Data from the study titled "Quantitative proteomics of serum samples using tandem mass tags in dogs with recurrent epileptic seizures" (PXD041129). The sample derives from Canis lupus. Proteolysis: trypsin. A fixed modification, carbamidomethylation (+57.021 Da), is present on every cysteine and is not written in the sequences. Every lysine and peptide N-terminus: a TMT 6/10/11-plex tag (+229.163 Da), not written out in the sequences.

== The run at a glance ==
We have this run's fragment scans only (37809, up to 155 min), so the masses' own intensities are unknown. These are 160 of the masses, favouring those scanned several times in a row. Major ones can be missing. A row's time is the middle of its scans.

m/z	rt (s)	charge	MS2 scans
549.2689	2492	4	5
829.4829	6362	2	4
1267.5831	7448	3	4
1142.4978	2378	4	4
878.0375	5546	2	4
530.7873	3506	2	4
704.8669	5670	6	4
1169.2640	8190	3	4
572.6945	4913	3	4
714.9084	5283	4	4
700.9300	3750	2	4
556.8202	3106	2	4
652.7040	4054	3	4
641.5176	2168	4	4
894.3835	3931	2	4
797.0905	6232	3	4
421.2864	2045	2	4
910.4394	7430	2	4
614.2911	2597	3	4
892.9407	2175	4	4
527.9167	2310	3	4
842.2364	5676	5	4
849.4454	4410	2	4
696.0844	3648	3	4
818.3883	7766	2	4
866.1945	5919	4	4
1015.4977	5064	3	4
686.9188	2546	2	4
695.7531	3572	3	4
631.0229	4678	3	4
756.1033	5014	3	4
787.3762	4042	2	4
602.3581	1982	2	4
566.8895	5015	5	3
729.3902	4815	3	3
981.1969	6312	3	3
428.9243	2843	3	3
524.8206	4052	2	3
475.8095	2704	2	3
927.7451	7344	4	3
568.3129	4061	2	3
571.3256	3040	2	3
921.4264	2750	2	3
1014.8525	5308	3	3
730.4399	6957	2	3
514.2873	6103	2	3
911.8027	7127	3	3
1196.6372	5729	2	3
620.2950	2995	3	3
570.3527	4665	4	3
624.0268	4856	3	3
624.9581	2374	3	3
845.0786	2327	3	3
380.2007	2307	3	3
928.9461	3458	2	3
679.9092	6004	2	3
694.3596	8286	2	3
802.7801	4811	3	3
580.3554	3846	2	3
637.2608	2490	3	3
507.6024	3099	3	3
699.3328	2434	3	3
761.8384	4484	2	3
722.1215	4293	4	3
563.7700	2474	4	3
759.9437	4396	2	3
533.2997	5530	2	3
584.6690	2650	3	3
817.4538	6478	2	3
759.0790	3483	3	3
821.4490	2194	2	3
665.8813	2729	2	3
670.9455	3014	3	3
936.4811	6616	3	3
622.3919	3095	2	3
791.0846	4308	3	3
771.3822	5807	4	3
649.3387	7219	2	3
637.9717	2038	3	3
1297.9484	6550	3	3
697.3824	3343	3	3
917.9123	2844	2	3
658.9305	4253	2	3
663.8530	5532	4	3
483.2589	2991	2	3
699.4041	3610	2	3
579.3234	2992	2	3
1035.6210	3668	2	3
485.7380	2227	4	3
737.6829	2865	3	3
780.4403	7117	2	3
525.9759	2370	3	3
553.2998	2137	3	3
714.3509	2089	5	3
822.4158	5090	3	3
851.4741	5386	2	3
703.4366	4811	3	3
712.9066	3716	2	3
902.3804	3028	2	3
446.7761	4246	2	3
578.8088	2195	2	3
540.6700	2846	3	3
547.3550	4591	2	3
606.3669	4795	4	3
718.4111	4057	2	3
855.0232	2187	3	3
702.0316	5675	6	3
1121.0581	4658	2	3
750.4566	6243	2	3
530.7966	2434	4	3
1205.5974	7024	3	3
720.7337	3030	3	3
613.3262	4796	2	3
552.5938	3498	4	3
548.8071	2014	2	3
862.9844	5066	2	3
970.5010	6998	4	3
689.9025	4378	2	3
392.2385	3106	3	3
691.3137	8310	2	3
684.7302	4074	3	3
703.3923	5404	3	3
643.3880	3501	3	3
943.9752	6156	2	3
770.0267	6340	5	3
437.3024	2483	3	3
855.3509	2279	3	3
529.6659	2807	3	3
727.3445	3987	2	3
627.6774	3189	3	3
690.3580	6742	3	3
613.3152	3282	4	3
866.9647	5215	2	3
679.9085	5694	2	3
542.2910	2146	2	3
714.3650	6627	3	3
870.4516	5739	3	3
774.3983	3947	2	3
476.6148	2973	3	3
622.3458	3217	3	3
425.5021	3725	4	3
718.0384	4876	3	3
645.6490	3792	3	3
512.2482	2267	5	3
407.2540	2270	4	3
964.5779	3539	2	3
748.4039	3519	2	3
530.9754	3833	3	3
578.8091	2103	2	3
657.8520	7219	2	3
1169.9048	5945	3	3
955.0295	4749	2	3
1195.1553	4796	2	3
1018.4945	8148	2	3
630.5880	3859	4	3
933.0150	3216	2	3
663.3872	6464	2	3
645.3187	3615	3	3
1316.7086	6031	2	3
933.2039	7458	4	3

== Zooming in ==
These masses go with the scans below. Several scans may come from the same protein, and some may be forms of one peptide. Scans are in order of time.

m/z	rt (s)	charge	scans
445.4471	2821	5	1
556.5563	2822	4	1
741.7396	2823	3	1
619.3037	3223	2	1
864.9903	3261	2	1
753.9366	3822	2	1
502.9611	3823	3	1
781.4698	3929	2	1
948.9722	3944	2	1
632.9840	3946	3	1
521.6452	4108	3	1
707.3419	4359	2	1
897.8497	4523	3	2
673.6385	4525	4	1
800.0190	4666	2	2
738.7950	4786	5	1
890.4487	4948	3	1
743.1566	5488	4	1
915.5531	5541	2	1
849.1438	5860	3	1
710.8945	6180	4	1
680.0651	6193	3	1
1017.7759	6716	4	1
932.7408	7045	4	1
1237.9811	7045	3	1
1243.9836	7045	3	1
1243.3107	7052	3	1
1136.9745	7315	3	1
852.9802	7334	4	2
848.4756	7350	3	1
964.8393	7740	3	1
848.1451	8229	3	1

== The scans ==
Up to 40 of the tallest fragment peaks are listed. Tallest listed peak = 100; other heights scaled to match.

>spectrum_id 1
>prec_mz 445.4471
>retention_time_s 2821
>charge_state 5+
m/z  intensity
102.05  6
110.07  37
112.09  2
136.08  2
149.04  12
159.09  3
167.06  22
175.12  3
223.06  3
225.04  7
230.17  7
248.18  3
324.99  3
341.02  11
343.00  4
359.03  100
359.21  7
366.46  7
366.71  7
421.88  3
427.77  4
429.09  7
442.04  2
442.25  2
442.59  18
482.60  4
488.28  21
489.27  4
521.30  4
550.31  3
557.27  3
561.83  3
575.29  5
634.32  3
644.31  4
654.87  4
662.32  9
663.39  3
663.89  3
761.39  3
Annotation: y1 (175.12), y5(2+) (427.77), y8(2+) (663.39), y8(3+) (442.59), y9(3+) (488.28), y10(3+) (521.30), y11(3+) (550.31), b1 (359.21), b3 (575.29), b4 (662.32), b5 (761.39), y7-NH3(2+) (561.83), y8-NH3(2+) (654.87), b3-H2O (557.27), b4-H2O (644.31), a4 (634.32), precursor-NH3(5+) (442.04), E immonium (102.05), H immonium (110.07), R-NH3 immonium (112.09), W immonium (159.09), cleaved tag (230.17)
Best candidate: EESSVHWERPQKPR - confident

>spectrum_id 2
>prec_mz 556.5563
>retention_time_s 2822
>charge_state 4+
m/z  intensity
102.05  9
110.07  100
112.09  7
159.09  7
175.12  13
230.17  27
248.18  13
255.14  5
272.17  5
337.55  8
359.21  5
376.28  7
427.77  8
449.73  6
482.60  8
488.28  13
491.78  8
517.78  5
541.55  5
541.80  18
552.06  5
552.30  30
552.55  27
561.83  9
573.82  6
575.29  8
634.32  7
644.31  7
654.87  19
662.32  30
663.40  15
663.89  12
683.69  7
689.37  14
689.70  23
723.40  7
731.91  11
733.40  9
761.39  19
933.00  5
Same neutral mass as scan 1, at another charge and at about the same time. The peaks in common include that scan's b1, b3, b4, b5, y1, y5(2+) and y9(3+).
Annotation: y1 (175.12), y2 (272.17), y5(2+) (427.77), y6(3+) (337.55), y9(2+) (731.91), y9(3+) (488.28), y13(2+) (933.00), b1 (359.21), b3 (575.29), b4 (662.32), b5 (761.39), b6(2+) (449.73), b13(3+) (683.69), y2-NH3 (255.14), y7-NH3(2+) (561.83), y8-NH3(2+) (654.87), y9-NH3(2+) (723.40), b4-H2O (644.31), a4 (634.32), a5 (733.40), precursor-H2O(4+) (552.06), precursor-NH3(4+) (552.30), E immonium (102.05), H immonium (110.07), R-NH3 immonium (112.09), W immonium (159.09), cleaved tag (230.17), precursor-NH3(4+) M+1 (552.55)
Best candidate: EESSVHWERPQKPR - confident

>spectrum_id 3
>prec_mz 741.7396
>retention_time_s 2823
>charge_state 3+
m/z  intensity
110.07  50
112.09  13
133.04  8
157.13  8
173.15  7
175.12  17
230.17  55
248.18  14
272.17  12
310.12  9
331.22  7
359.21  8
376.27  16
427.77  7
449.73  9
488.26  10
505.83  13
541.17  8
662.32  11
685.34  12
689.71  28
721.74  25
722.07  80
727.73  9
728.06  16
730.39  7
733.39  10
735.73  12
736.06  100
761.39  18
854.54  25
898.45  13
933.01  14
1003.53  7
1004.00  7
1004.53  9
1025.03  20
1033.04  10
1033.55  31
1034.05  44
Same neutral mass as scan 2, at another charge and at about the same time. The peaks in common include scan 2's b1, b4, b5, b6(2+), y1, y2, y5(2+) and y13(2+).
Annotation: y1 (175.12), y2 (272.17), y5 (854.54), y5(2+) (427.77), y6(2+) (505.83), y13(2+) (933.01), b1 (359.21), b2 (488.26), b4 (662.32), b5 (761.39), b6 (898.45), b6(2+) (449.73), b9(2+) (685.34), b13(2+) (1025.03), a1 (331.22), precursor-H2O(3+) (735.73), precursor-NH3(3+) (736.06), H immonium (110.07), R-NH3 immonium (112.09), cleaved tag (230.17)
Best candidate: EESSVHWERPQKPR - confident

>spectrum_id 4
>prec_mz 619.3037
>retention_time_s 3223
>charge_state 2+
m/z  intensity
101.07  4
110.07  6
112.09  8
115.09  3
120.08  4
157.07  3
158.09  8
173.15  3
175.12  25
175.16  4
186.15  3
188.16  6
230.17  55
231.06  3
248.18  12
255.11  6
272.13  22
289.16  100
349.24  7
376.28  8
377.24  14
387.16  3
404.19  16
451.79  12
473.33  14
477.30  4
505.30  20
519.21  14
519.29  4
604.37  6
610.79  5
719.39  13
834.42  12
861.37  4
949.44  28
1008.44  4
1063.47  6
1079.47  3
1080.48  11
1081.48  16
Annotation: y1 (175.12), y2 (289.16), y3 (404.19), y4 (519.21), y7 (861.37), b1 (377.24), b2 (505.30), b3 (604.37), b4 (719.39), b5 (834.42), b6 (949.44), y1-NH3 (158.09), y2-NH3 (272.13), y3-NH3 (387.16), a1 (349.24), a2 (477.30), precursor-NH3(2+) (610.79), internal DD (231.06), Q immonium (101.07), R-NH3 immonium (112.09), F immonium (120.08), cleaved tag (230.17)
Best candidate: FQVDDDNR - confident

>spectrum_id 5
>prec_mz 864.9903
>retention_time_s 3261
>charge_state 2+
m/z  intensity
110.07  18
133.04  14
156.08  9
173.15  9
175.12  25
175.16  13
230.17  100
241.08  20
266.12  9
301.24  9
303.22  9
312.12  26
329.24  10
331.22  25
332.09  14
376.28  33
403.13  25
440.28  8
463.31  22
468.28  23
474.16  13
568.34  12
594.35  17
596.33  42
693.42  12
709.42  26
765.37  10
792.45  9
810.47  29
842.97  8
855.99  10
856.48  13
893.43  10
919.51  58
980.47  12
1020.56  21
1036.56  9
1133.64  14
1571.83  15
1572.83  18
Annotation: y1 (376.28), y2 (463.31), y3 (594.35), y4 (693.42), y6 (919.51), y7 (1020.56), y8 (1133.64), b1 (331.22), b2 (468.28), b3 (596.33), b4 (709.42), b5 (810.47), b7 (1036.56), b5-H2O (792.45), a1 (303.22), a2 (440.28), a3 (568.34), precursor-H2O(2+) (855.99), precursor-NH3(2+) (856.48), internal HQ (266.12), H immonium (110.07), cleaved tag (230.17)
Best candidate: THQLTPEVMSK - confident

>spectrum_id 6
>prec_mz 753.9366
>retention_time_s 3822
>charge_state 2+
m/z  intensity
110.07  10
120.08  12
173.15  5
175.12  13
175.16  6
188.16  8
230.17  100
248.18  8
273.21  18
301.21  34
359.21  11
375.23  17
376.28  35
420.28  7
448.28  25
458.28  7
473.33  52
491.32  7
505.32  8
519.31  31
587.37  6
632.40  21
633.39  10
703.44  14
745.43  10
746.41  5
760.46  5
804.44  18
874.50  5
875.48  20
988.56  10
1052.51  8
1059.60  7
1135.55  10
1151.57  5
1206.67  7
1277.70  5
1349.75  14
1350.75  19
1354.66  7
Annotation: y1 (376.28), y2 (505.32), y5 (804.44), y6 (875.48), y7 (988.56), y8 (1059.60), y9 (1206.67), b1 (301.21), b2 (448.28), b3 (519.31), b4 (632.40), b5 (703.44), b6 (760.46), b7 (874.50), a1 (273.21), a2 (420.28), a3 (491.32), precursor-NH3(2+) (745.43), F immonium (120.08), cleaved tag (230.17)
Best candidate: AFALAGNQEK - confident

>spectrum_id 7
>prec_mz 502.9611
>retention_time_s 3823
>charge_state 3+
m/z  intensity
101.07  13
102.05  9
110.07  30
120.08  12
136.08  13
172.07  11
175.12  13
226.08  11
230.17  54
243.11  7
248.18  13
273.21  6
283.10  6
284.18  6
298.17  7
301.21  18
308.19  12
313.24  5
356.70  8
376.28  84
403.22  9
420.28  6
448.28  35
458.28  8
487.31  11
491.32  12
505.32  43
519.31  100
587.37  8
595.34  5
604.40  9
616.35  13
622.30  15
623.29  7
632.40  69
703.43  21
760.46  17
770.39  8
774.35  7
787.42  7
The same neutral mass as scan 6, at another charge and at about the same time. Recurring here: scan 6's b1, b2, b3, b4, b5, b6, y1 and y2.
Annotation: y1 (376.28), y2 (505.32), b1 (301.21), b2 (448.28), b3 (519.31), b4 (632.40), b5 (703.43), b6 (760.46), y2-H2O (487.31), y3-NH3 (616.35), y3-H2O(2+) (308.19), y5-NH3 (787.42), a1 (273.21), a2 (420.28), a3 (491.32), a4 (604.40), internal GN (172.07), internal NQ (243.11), Q immonium (101.07), E immonium (102.05), F immonium (120.08), cleaved tag (230.17)
Best candidate: AFALAGNQEK - confident

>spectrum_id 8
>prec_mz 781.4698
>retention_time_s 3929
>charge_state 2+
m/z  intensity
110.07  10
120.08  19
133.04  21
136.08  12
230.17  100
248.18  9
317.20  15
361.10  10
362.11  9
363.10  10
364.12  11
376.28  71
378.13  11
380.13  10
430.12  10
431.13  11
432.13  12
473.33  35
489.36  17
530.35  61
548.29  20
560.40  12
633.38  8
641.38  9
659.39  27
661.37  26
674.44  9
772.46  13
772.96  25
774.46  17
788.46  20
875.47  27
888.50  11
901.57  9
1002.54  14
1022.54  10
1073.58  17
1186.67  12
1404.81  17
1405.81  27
Annotation: y1 (376.28), y2 (489.36), y3 (560.40), y4 (674.44), y6 (901.57), b1 (317.20), b4 (548.29), b5 (661.37), b6 (774.46), b7 (888.50), b8 (1002.54), b9 (1073.58), b10 (1186.67), a5 (633.38), precursor-H2O(2+) (772.46), precursor-NH3(2+) (772.96), cleaved tag (230.17)
Best candidate: SSGSLLNNAIK - confident

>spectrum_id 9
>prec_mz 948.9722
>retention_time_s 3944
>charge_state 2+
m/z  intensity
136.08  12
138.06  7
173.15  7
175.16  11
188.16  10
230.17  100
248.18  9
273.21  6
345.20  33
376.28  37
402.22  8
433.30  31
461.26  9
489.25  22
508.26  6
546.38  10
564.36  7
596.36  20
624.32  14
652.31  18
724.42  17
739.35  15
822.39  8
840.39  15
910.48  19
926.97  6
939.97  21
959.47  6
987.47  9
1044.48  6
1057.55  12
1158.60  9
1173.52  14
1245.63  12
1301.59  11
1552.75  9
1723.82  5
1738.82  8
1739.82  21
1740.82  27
Annotation: y1 (376.28), y2 (433.30), y3 (596.36), y4 (724.42), y6 (910.48), y7 (1057.55), y8 (1158.60), y9 (1245.63), y12 (1552.75), b1 (345.20), b2 (402.22), b3 (489.25), b4 (652.31), b5 (739.35), b6 (840.39), b7 (987.47), b8 (1044.48), b9 (1173.52), b10 (1301.59), b6-H2O (822.39), a3 (461.26), a4 (624.32), a7 (959.47), precursor-H2O(2+) (939.97), Y immonium (136.08), cleaved tag (230.17)
Best candidate: DGSYSTFGEQYGK - confident

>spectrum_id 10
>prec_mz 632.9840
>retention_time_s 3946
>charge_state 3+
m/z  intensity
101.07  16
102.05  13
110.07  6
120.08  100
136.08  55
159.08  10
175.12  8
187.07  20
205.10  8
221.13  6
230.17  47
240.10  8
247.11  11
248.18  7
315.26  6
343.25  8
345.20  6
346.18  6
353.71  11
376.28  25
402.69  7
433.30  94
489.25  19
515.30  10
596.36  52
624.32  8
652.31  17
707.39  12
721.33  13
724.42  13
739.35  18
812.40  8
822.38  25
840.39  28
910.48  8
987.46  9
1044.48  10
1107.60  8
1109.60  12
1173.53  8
The same neutral mass as scan 9, in a different charge state and at about the same time. Shared peaks include scan 9's b7, b8, b9, y1, y2, y3, y4 and y6.
Annotation: y1 (376.28), y2 (433.30), y3 (596.36), y4 (724.42), y6 (910.48), b1 (345.20), b3 (489.25), b4 (652.31), b5 (739.35), b6 (840.39), b7 (987.46), b8 (1044.48), b9 (1173.53), y4-NH3 (707.39), b5-H2O (721.33), b6-H2O (822.38), a4 (624.32), a6 (812.40), internal GE-CO (159.08), internal GE (187.07), internal FG (205.10), Q immonium (101.07), E immonium (102.05), F immonium (120.08), Y immonium (136.08), cleaved tag (230.17)
Best candidate: DGSYSTFGEQYGK - confident

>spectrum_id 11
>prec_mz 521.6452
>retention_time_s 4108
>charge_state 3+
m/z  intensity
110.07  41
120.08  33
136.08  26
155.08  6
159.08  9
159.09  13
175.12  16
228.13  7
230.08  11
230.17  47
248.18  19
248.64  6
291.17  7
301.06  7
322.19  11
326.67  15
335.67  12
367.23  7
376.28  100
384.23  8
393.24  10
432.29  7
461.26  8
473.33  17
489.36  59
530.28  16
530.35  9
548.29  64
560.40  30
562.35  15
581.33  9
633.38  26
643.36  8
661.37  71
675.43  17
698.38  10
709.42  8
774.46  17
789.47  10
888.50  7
Compared with scan 8, the neutral mass is about 0.99 Da heavier. Recurring here: scan 8's b4, b5, b6, b7, y1, y2 and y3. Moved by the same mass: scan 8's y4 to 675.43.
Annotation: y1 (376.28), y2 (489.36), y3 (560.40), y4 (675.43), y5 (789.47), b3 (461.26), b4 (548.29), b5 (661.37), b6 (774.46), b7 (888.50), b4-H2O (530.28), b5-H2O (643.36), a5 (633.38), internal LN (228.13), internal NN[Deamidated] (230.08), cleaved tag (230.17)
Best candidate: SSGSLLNN[Deamidated]AIK - confident

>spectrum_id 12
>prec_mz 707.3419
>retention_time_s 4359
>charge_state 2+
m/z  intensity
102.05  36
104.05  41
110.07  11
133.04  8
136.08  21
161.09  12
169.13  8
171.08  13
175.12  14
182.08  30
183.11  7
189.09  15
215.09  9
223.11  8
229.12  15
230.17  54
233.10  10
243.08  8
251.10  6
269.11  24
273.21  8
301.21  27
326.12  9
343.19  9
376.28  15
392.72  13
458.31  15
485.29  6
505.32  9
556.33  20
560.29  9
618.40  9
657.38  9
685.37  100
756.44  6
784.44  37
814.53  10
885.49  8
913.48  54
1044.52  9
Annotation: y1 (182.08), y2 (269.11), b1 (301.21), b3 (485.29), b4 (556.33), b5 (685.37), b6 (784.44), b7 (913.48), b8 (1044.52), y2-H2O (251.10), a1 (273.21), a5 (657.38), a6 (756.44), a7 (885.49), internal TS-CO (161.09), internal TS-H2O (171.08), internal TS (189.09), internal MT-H2O (215.09), internal EV (229.12), internal MT (233.10), E immonium (102.05), M immonium (104.05), Y immonium (136.08), cleaved tag (230.17)
Best candidate: APSAEVEMTSY - confident

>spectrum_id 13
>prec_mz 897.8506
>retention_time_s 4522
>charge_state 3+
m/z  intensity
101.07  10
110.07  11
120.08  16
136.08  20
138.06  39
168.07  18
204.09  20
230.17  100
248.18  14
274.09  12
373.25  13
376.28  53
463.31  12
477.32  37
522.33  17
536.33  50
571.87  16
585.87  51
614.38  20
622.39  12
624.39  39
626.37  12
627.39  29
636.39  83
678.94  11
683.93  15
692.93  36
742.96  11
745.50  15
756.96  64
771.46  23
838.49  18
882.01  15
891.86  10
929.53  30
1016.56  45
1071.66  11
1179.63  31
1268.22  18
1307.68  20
Annotation: y1 (376.28), y2 (477.32), y3 (624.39), y4 (771.46), y6 (929.53), y7 (1016.56), y8 (1179.63), y9 (1307.68), b3 (745.50), b3(2+) (373.25), b6 (1071.66), b6(2+) (536.33), b7(2+) (585.87), b8(2+) (636.39), b9(2+) (692.93), b10(2+) (756.96), b11(2+) (838.49), b12(2+) (882.01), b8-H2O(2+) (627.39), b9-H2O(2+) (683.93), precursor-H2O(3+) (891.86), Q immonium (101.07), F immonium (120.08), Y immonium (136.08), cleaved tag (230.17)
Best candidate: TGKPTQVTIQYSGTFFTK - confident

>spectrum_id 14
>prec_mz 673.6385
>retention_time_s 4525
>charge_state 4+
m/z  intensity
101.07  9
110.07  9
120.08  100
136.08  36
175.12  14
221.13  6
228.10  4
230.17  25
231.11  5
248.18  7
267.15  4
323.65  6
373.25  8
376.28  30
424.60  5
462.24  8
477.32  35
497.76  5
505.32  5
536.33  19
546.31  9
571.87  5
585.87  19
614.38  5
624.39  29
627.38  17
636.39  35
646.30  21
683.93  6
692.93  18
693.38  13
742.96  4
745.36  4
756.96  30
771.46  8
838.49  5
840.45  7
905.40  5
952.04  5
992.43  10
Same neutral mass as scan 13, in a different charge state and at about the same time. Recurring here: scan 13's b8(2+), b9(2+), b10(2+), b11(2+), y1, y2, y3 and y4.
Annotation: y1 (376.28), y2 (477.32), y3 (624.39), y4 (771.46), b3(2+) (373.25), b6(2+) (536.33), b7(2+) (585.87), b8(2+) (636.39), b9(2+) (692.93), b10(2+) (756.96), b11(2+) (838.49), b8-H2O(2+) (627.38), b9-H2O(2+) (683.93), b14-H2O(2+) (952.04), Q immonium (101.07), F immonium (120.08), Y immonium (136.08), cleaved tag (230.17)
Best candidate: TGKPTQVTIQYSGTFFTK - confident

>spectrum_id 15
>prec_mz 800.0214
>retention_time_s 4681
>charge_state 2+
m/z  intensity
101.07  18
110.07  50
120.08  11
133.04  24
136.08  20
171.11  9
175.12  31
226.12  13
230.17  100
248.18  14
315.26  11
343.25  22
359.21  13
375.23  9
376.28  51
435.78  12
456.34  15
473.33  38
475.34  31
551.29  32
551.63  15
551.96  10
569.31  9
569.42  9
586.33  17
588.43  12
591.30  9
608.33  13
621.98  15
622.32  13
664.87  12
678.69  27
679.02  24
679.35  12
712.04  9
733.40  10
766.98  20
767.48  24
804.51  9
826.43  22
Annotation: y1 (376.28), y2 (473.33), b1 (343.25), b2 (456.34), b3 (569.42), a1 (315.26), Q immonium (101.07), cleaved tag (230.17)
Best candidate: LLLQQTSLPK - probable

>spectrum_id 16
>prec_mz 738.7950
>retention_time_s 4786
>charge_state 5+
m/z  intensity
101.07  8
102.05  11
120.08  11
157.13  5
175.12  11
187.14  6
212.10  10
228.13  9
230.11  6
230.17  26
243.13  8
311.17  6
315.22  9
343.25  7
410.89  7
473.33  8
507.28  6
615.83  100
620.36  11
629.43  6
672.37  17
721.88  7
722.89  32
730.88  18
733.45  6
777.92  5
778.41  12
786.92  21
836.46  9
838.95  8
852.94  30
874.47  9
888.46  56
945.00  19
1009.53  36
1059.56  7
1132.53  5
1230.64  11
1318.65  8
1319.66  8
Annotation: y2 (473.33), y3 (629.43), y3(2+) (315.22), y8 (1230.64), y8(2+) (615.83), y8(3+) (410.89), y9(2+) (672.37), y10(2+) (722.89), y11(2+) (786.92), y12(2+) (836.46), b2 (507.28), b3 (620.36), b4 (733.45), b10(2+) (730.88), b12(2+) (852.94), b13(2+) (888.46), b14(2+) (945.00), b15(2+) (1009.53), y11-H2O(2+) (777.92), y11-NH3(2+) (778.41), b10-H2O(2+) (721.88), internal QT-H2O (212.10), internal NI (228.13), internal QT (230.11), internal LE (243.13), Q immonium (101.07), E immonium (102.05), F immonium (120.08), cleaved tag (230.17)
Best candidate: YNILPEREESPFALEVQTLPQTCDRPK with an M+1 precursor - confident

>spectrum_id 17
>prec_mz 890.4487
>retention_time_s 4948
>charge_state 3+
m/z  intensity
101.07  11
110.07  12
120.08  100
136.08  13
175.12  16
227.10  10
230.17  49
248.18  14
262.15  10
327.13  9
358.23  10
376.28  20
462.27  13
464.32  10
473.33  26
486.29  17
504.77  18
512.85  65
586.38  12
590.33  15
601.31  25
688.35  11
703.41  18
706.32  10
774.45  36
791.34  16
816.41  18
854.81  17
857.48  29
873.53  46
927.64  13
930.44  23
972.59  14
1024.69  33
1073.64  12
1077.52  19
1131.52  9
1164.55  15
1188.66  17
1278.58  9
Annotation: y1 (175.12), y2 (262.15), y4 (462.27), y5 (590.33), y6 (703.41), y7 (774.45), y9 (972.59), y10 (1073.64), y11 (1188.66), b1 (358.23), b2 (486.29), b3 (601.31), b4 (688.35), b5 (816.41), b7 (930.44), b8 (1077.52), b9 (1164.55), Q immonium (101.07), F immonium (120.08), cleaved tag (230.17)
Best candidate: QQN[Deamidated]SQGGFSSTQDTVVALQSLSR with an M+1 precursor - probable

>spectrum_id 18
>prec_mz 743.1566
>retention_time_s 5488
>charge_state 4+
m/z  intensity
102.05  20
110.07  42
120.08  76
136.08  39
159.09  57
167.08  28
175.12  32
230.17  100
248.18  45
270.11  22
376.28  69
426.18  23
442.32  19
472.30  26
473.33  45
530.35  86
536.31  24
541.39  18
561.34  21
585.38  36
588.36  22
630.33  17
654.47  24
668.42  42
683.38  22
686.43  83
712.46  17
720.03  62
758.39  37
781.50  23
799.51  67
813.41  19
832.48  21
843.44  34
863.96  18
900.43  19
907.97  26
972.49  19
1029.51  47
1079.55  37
Annotation: y1 (175.12), y7 (900.43), y10(2+) (758.39), y12(2+) (843.44), y13(2+) (907.97), y14(2+) (972.49), y15(2+) (1029.51), b2 (472.30), b3 (585.38), b4 (686.43), b5 (799.51), b4-H2O (668.42), b5-H2O (781.50), E immonium (102.05), H immonium (110.07), W immonium (159.09), cleaved tag (230.17)
Best candidate: EILTLLNEEAVKEESSVHWER - confident

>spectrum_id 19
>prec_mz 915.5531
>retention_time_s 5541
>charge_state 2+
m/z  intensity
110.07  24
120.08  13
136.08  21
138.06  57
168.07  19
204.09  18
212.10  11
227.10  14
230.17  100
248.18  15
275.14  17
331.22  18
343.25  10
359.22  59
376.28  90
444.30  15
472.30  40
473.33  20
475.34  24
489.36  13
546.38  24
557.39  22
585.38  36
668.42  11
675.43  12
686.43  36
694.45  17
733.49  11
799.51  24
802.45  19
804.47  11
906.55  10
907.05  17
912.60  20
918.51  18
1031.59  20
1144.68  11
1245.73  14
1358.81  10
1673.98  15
Compared with scan 18, this peptide measures about 1139.51 Da lighter. The peaks in common include scan 18's b2, b3, b4 and b5.
Annotation: y1 (376.28), y2 (475.34), y3 (546.38), y4 (675.43), y5 (804.47), y6 (918.51), y7 (1031.59), y8 (1144.68), y9 (1245.73), y10 (1358.81), b1 (359.22), b2 (472.30), b3 (585.38), b4 (686.43), b5 (799.51), b6 (912.60), b4-H2O (668.42), a1 (331.22), a2 (444.30), a3 (557.39), precursor-H2O(2+) (906.55), precursor-NH3(2+) (907.05), cleaved tag (230.17)
Best candidate: EILTLLNEEAVK - confident

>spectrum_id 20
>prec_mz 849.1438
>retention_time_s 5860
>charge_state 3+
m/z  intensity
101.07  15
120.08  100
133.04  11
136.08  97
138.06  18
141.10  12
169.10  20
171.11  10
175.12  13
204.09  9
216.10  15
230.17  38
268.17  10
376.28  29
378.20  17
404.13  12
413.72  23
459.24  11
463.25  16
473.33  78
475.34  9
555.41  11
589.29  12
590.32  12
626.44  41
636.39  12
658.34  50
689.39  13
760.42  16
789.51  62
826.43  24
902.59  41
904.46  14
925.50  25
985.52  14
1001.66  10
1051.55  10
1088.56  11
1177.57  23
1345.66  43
Annotation: y1 (175.12), y11 (1177.57), y11(2+) (589.29), y13 (1345.66), b3 (555.41), b4 (626.44), b5 (789.51), b6 (902.59), b7 (1001.66), Q immonium (101.07), Y immonium (136.08), cleaved tag (230.17)
Best candidate: VLLAYLVAQPAPTSEELTSASR - probable

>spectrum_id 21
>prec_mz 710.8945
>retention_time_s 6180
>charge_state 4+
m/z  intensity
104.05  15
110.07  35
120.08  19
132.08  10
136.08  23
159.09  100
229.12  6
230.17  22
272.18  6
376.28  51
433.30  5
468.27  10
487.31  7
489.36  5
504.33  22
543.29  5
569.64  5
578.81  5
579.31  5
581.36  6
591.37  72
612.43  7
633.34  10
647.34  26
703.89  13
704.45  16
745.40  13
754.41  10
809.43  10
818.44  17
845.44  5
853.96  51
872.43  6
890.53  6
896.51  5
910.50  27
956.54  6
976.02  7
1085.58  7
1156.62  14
Annotation: y1 (376.28), y2 (504.33), y3 (591.37), y4 (704.45), y5 (890.53), b2 (468.27), b3 (581.36), b6 (956.54), b7 (1085.58), b7(2+) (543.29), b8 (1156.62), b8(2+) (578.81), b9(2+) (647.34), b10(2+) (703.89), b11(2+) (754.41), b12(2+) (818.44), b13(2+) (853.96), b13(3+) (569.64), b14(2+) (910.50), b15(2+) (976.02), y2-NH3 (487.31), b11-H2O(2+) (745.40), b12-H2O(2+) (809.43), b13-NH3(2+) (845.44), internal ID (229.12), M immonium (104.05), H immonium (110.07), F immonium (120.08), W immonium (159.09), cleaved tag (230.17), b8(2+) M+1 (579.31)
Best candidate: THIFIDEAHITQALMWLSQK - confident

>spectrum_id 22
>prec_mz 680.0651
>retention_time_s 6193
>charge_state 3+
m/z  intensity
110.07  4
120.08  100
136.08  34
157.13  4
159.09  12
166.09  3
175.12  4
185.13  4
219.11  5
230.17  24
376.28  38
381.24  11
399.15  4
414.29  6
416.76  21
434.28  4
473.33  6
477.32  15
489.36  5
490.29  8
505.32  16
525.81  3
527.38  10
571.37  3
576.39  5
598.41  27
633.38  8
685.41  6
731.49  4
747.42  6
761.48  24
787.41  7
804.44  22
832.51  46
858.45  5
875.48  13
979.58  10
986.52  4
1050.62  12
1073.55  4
Relative to scan 7, the neutral mass is about 531.31 Da heavier. Shared peaks include scan 7's y1 and y2. Moved by the same mass: that scan's b1 to 832.51 (b6 here), b2 to 979.58 (b7 here), b3 to 1050.62 (b8 here).
Annotation: y1 (376.28), y2 (505.32), y3 (633.38), y4 (747.42), y5 (804.44), y6 (875.48), b2 (414.29), b3 (527.38), b4 (598.41), b5 (761.48), b6 (832.51), b7 (979.58), b8 (1050.62), y5-NH3 (787.41), y6-NH3 (858.45), internal LA-CO (157.13), internal LA (185.13), internal AF (219.11), F immonium (120.08), Y immonium (136.08), cleaved tag (230.17)
Best candidate: ALLAYAFALAGNQEK - confident

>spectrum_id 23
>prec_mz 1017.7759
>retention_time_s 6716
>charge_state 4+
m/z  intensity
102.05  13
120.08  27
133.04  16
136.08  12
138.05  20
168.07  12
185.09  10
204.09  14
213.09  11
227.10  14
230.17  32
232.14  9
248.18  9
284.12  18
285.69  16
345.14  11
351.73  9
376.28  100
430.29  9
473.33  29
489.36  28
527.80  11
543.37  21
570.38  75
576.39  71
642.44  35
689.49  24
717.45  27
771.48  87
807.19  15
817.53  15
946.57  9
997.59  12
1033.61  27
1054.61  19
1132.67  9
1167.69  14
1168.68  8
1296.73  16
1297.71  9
Annotation: y1 (376.28), y2 (489.36), y3 (576.39), y4 (689.49), y5 (817.53), y6 (946.57), y7 (1033.61), y8 (1132.67), b2 (430.29), b3 (543.37), b4 (642.44), b5 (771.48), b7 (997.59), b8 (1054.61), b9 (1167.69), b10 (1296.73), internal EP (227.10), internal PEG (284.12), internal SEQ (345.14), E immonium (102.05), F immonium (120.08), C(cam) immonium (133.04), cleaved tag (230.17)
Best candidate: SLLVEPEGLETETTFNSLLCASDAEVSEQLSLK - confident

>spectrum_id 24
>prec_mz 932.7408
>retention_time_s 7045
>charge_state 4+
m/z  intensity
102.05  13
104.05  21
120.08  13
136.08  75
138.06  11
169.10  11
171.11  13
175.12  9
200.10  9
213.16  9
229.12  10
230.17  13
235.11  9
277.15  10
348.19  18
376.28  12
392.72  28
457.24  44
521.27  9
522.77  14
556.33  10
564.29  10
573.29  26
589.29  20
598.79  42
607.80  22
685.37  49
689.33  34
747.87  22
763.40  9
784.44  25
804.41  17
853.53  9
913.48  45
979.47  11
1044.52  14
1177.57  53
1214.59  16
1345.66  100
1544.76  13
Annotation: y1 (175.12), y5 (521.27), y7 (763.40), y9 (979.47), y11 (1177.57), y11(2+) (589.29), b4 (556.33), b5 (685.37), b6 (784.44), b7 (913.48), b8 (1044.52), b10-H2O (1214.59), internal AP (169.10), internal VA (171.11), internal AQ (200.10), internal VL (213.16), internal EV (229.12), internal AY (235.11), internal YL (277.15), internal LAY (348.19), E immonium (102.05), M immonium (104.05), Y immonium (136.08), cleaved tag (230.17)
Best candidate: APSAEVEMTSYVLLAYLVAQP[Oxidation]APTSEELTSASR with an M+1 precursor - probable

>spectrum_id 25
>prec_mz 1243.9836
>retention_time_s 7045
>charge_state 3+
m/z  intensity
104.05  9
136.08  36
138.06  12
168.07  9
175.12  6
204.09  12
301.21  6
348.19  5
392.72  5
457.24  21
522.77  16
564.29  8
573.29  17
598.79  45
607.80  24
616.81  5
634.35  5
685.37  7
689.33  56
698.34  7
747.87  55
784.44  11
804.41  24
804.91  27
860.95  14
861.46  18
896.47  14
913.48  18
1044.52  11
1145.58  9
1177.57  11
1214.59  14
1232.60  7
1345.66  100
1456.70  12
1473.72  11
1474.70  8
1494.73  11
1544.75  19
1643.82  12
Annotation: y1 (175.12), y6 (634.35), y11 (1177.57), b1 (301.21), b5 (685.37), b6 (784.44), b7 (913.48), b8 (1044.52), b9 (1145.58), b10 (1232.60), b12 (1494.73), b10-H2O (1214.59), internal LAY (348.19), M immonium (104.05), Y immonium (136.08)
Best candidate: APSAEVEMTSYVLLAYLVAQP[Oxidation]APTSEELTSASR with an M+3 precursor - probable

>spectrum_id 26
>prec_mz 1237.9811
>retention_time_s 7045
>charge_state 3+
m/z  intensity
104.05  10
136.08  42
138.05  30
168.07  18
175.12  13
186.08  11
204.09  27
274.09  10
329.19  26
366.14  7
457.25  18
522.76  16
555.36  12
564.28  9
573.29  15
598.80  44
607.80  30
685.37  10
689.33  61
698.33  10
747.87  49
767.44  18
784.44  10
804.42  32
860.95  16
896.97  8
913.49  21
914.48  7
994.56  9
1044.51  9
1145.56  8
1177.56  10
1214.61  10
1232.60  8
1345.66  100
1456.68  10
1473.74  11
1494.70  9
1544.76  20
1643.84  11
Annotation: y1 (175.12), y11 (1177.56), y13 (1345.66), y14 (1473.74), y15 (1544.76), y16 (1643.84), b5 (685.37), b6 (784.44), b7 (913.49), b8 (1044.51), b9 (1145.56), b10 (1232.60), y14-NH3 (1456.68), b10-H2O (1214.61), M immonium (104.05), Y immonium (136.08)
Best candidate: APSAEVEMTSYVLLAYLVAQPAPTSEELTSASR with an M+1 precursor - probable

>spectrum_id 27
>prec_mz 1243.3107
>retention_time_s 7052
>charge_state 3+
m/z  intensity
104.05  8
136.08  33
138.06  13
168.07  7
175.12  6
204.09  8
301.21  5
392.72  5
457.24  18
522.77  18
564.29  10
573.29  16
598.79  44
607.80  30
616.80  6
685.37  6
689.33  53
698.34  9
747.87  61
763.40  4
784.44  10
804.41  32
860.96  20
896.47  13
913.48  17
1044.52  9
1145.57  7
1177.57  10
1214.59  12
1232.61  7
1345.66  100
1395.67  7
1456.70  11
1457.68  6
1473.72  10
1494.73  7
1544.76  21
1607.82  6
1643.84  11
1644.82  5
Annotation: y1 (175.12), y7 (763.40), y11 (1177.57), b1 (301.21), b5 (685.37), b6 (784.44), b7 (913.48), b8 (1044.52), b9 (1145.57), b10 (1232.61), b11 (1395.67), b12 (1494.73), b13 (1607.82), b10-H2O (1214.59), M immonium (104.05), Y immonium (136.08)
Best candidate: APSAEVEMTSYVLLAYLVAQP[Oxidation]APTSEELTSASR with an M+1 precursor - probable

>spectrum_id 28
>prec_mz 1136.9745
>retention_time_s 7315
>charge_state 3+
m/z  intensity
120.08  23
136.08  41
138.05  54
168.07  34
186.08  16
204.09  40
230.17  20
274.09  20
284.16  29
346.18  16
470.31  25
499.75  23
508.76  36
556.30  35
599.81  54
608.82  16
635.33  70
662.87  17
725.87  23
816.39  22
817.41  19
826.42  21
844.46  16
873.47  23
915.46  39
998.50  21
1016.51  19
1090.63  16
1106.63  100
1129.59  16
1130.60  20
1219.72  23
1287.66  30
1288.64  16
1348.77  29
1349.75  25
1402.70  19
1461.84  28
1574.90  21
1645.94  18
Annotation: y4 (470.31), y10 (1106.63), y11 (1219.72), y12 (1348.77), y13 (1461.84), y15 (1645.94), b6 (816.39), b7 (915.46), b8 (1016.51), b9 (1129.59), b11 (1287.66), b8-H2O (998.50), Y immonium (136.08), cleaved tag (230.17), b9 M+1 (1130.60)
Best candidate: GGVEDEVTLSAYVTIALLEIPLSTTHPVVR - probable

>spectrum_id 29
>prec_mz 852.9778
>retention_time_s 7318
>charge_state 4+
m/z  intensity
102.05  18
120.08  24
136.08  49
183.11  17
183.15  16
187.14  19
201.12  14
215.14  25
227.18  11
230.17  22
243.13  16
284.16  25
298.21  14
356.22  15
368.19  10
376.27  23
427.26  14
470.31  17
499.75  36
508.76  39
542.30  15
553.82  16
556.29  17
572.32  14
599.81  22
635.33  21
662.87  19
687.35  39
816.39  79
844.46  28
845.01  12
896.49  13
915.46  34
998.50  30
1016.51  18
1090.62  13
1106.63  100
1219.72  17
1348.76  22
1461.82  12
Same neutral mass as scan 28, at another charge and at about the same time. Recurring here: scan 28's b6, b7, b8, y4, y10, y11 and y12.
Annotation: y4 (470.31), y8 (896.49), y10 (1106.63), y10(2+) (553.82), y11 (1219.72), y12 (1348.76), b4 (572.32), b5 (687.35), b6 (816.39), b7 (915.46), b8 (1016.51), b8-H2O (998.50), internal VT-H2O (183.11), internal TL-CO (187.14), internal VT (201.12), internal TL (215.14), internal LL (227.18), internal LE (243.13), internal IAL (298.21), internal LLE (356.22), internal ALLE (427.26), E immonium (102.05), Y immonium (136.08), cleaved tag (230.17)
Best candidate: GGVEDEVTLSAYVTIALLEIPLSTTHPVVR - probable

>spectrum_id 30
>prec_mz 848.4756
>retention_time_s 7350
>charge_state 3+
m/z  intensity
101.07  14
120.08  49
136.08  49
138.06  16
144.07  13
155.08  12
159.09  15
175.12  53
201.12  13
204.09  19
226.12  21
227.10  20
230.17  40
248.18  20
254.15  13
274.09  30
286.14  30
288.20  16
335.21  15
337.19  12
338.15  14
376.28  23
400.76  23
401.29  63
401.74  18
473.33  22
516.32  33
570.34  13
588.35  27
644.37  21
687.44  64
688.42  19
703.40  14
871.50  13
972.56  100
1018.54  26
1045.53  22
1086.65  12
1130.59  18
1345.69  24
Annotation: y1 (175.12), y2 (288.20), y3 (401.29), y4 (516.32), y5 (644.37), y7 (871.50), y9 (1130.59), y12 (1345.69), b4 (588.35), b5 (687.44), b8 (972.56), b4-H2O (570.34), a3 (473.33), internal SI (201.12), internal LGD (286.14), Q immonium (101.07), cleaved tag (230.17)
Best candidate: ASISVLGDILGSAMQNIQN[Deamidated]LLR - confident

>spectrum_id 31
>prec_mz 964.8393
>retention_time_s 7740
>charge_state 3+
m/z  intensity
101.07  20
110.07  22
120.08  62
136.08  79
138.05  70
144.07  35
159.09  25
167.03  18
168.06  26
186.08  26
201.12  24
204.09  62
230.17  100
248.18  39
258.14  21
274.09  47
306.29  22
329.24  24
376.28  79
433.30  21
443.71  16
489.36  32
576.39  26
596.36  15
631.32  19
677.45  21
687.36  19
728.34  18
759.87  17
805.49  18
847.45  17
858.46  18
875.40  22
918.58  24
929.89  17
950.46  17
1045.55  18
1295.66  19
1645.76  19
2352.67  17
Annotation: y1 (376.28), y2 (489.36), y3 (576.39), y4 (677.45), y5 (805.49), y6 (918.58), b1 (329.24), b5 (847.45), internal VTG (258.14), Q immonium (101.07), Y immonium (136.08), cleaved tag (230.17)
Best candidate: VPEEYTMTVTGGGCVYLQTSLK with an M+1 precursor - probable

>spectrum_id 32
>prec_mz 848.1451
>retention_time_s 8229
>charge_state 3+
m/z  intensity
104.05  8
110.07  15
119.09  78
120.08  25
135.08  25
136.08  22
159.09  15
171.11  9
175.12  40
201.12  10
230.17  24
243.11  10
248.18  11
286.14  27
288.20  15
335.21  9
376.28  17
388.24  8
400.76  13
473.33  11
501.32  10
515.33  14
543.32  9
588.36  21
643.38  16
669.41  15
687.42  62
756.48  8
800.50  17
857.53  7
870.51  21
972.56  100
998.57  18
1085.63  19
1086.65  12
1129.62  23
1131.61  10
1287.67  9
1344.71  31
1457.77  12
Relative to scan 30, this peptide measures about 0.99 Da lighter. The peaks in common include that scan's b4, b5, b8, y1 and y2. Moved by the same mass: scan 30's y4 to 515.33, y5 to 643.38, y7 to 870.51, y9 to 1129.62, y12 to 1344.71.
Annotation: y1 (175.12), y2 (288.20), y4 (515.33), y5 (643.38), y6 (756.48), y7 (870.51), y8 (998.57), y9 (1129.62), y11 (1287.67), y12 (1344.71), y13 (1457.77), b2 (388.24), b3 (501.32), b4 (588.36), b5 (687.42), b6 (800.50), b7 (857.53), b8 (972.56), b9 (1085.63), b5-H2O (669.41), a3 (473.33), internal LG (171.11), internal SI (201.12), internal QN (243.11), internal LGD (286.14), M immonium (104.05), cleaved tag (230.17)
Best candidate: ASISVLGDILGSAMQNIQNLLR - confident

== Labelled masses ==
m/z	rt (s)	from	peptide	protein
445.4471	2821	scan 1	EESSVHWERPQKPR	A2M
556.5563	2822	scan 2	EESSVHWERPQKPR	A2M
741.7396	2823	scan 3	EESSVHWERPQKPR	A2M
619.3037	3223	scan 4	FQVDDDNR	A2M
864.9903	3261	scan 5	THQLTPEVMSK	A2M
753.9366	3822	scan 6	AFALAGNQEK	A2M
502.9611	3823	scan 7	AFALAGNQEK	A2M
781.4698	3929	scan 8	SSGSLLNNAIK	A2M
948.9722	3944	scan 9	DGSYSTFGEQYGK	A2M
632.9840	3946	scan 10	DGSYSTFGEQYGK	A2M
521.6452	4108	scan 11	SSGSLLNN[Deamidated]AIK	A2M
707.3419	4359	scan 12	APSAEVEMTSY	A2M
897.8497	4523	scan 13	TGKPTQVTIQYSGTFFTK	A2M
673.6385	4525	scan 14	TGKPTQVTIQYSGTFFTK	A2M
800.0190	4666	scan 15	LLLQQTSLPK	A2M
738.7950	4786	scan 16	YNILPEREESPFALEVQTLPQTCDRPK with an M+1 precursor	A2M
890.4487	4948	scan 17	QQN[Deamidated]SQGGFSSTQDTVVALQSLSR with an M+1 precursor	A2M
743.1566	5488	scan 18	EILTLLNEEAVKEESSVHWER	A2M
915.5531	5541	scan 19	EILTLLNEEAVK	A2M
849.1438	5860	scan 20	VLLAYLVAQPAPTSEELTSASR	A2M
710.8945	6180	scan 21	THIFIDEAHITQALMWLSQK	A2M
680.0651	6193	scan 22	ALLAYAFALAGNQEK	A2M
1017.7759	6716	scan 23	SLLVEPEGLETETTFNSLLCASDAEVSEQLSLK	A2M
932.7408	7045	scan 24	APSAEVEMTSYVLLAYLVAQP[Oxidation]APTSEELTSASR with an M+1 precursor	A2M
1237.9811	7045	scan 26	APSAEVEMTSYVLLAYLVAQPAPTSEELTSASR with an M+1 precursor	A2M
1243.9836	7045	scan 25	APSAEVEMTSYVLLAYLVAQP[Oxidation]APTSEELTSASR with an M+3 precursor	A2M
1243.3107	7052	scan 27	APSAEVEMTSYVLLAYLVAQP[Oxidation]APTSEELTSASR with an M+1 precursor	A2M
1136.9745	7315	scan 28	GGVEDEVTLSAYVTIALLEIPLSTTHPVVR	A2M
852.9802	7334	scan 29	GGVEDEVTLSAYVTIALLEIPLSTTHPVVR	A2M
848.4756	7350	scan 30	ASISVLGDILGSAMQNIQN[Deamidated]LLR	A2M
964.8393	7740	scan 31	VPEEYTMTVTGGGCVYLQTSLK with an M+1 precursor	A2M
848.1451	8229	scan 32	ASISVLGDILGSAMQNIQNLLR	A2M

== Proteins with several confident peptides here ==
- Scans 1, 2, 3, 4, 5, 6, 7, 8, 9, 10, 11, 12, 13, 14, 15, 16, 17, 18, 19, 20, 21, 22, 23, 24, 25, 26, 27, 28, 29, 30, 31 and 32: 21 peptides of Alpha-2-macroglobulin (A2M, A0A8C0PDB0). These scans cover residues 903-935, 947-968, 994-1004, 1023-1035, 1055-1074, 1083-1123, 1149-1163, 1166-1191, 1202-1234, 1242-1264 and 1273-1357 of its 1475 residues.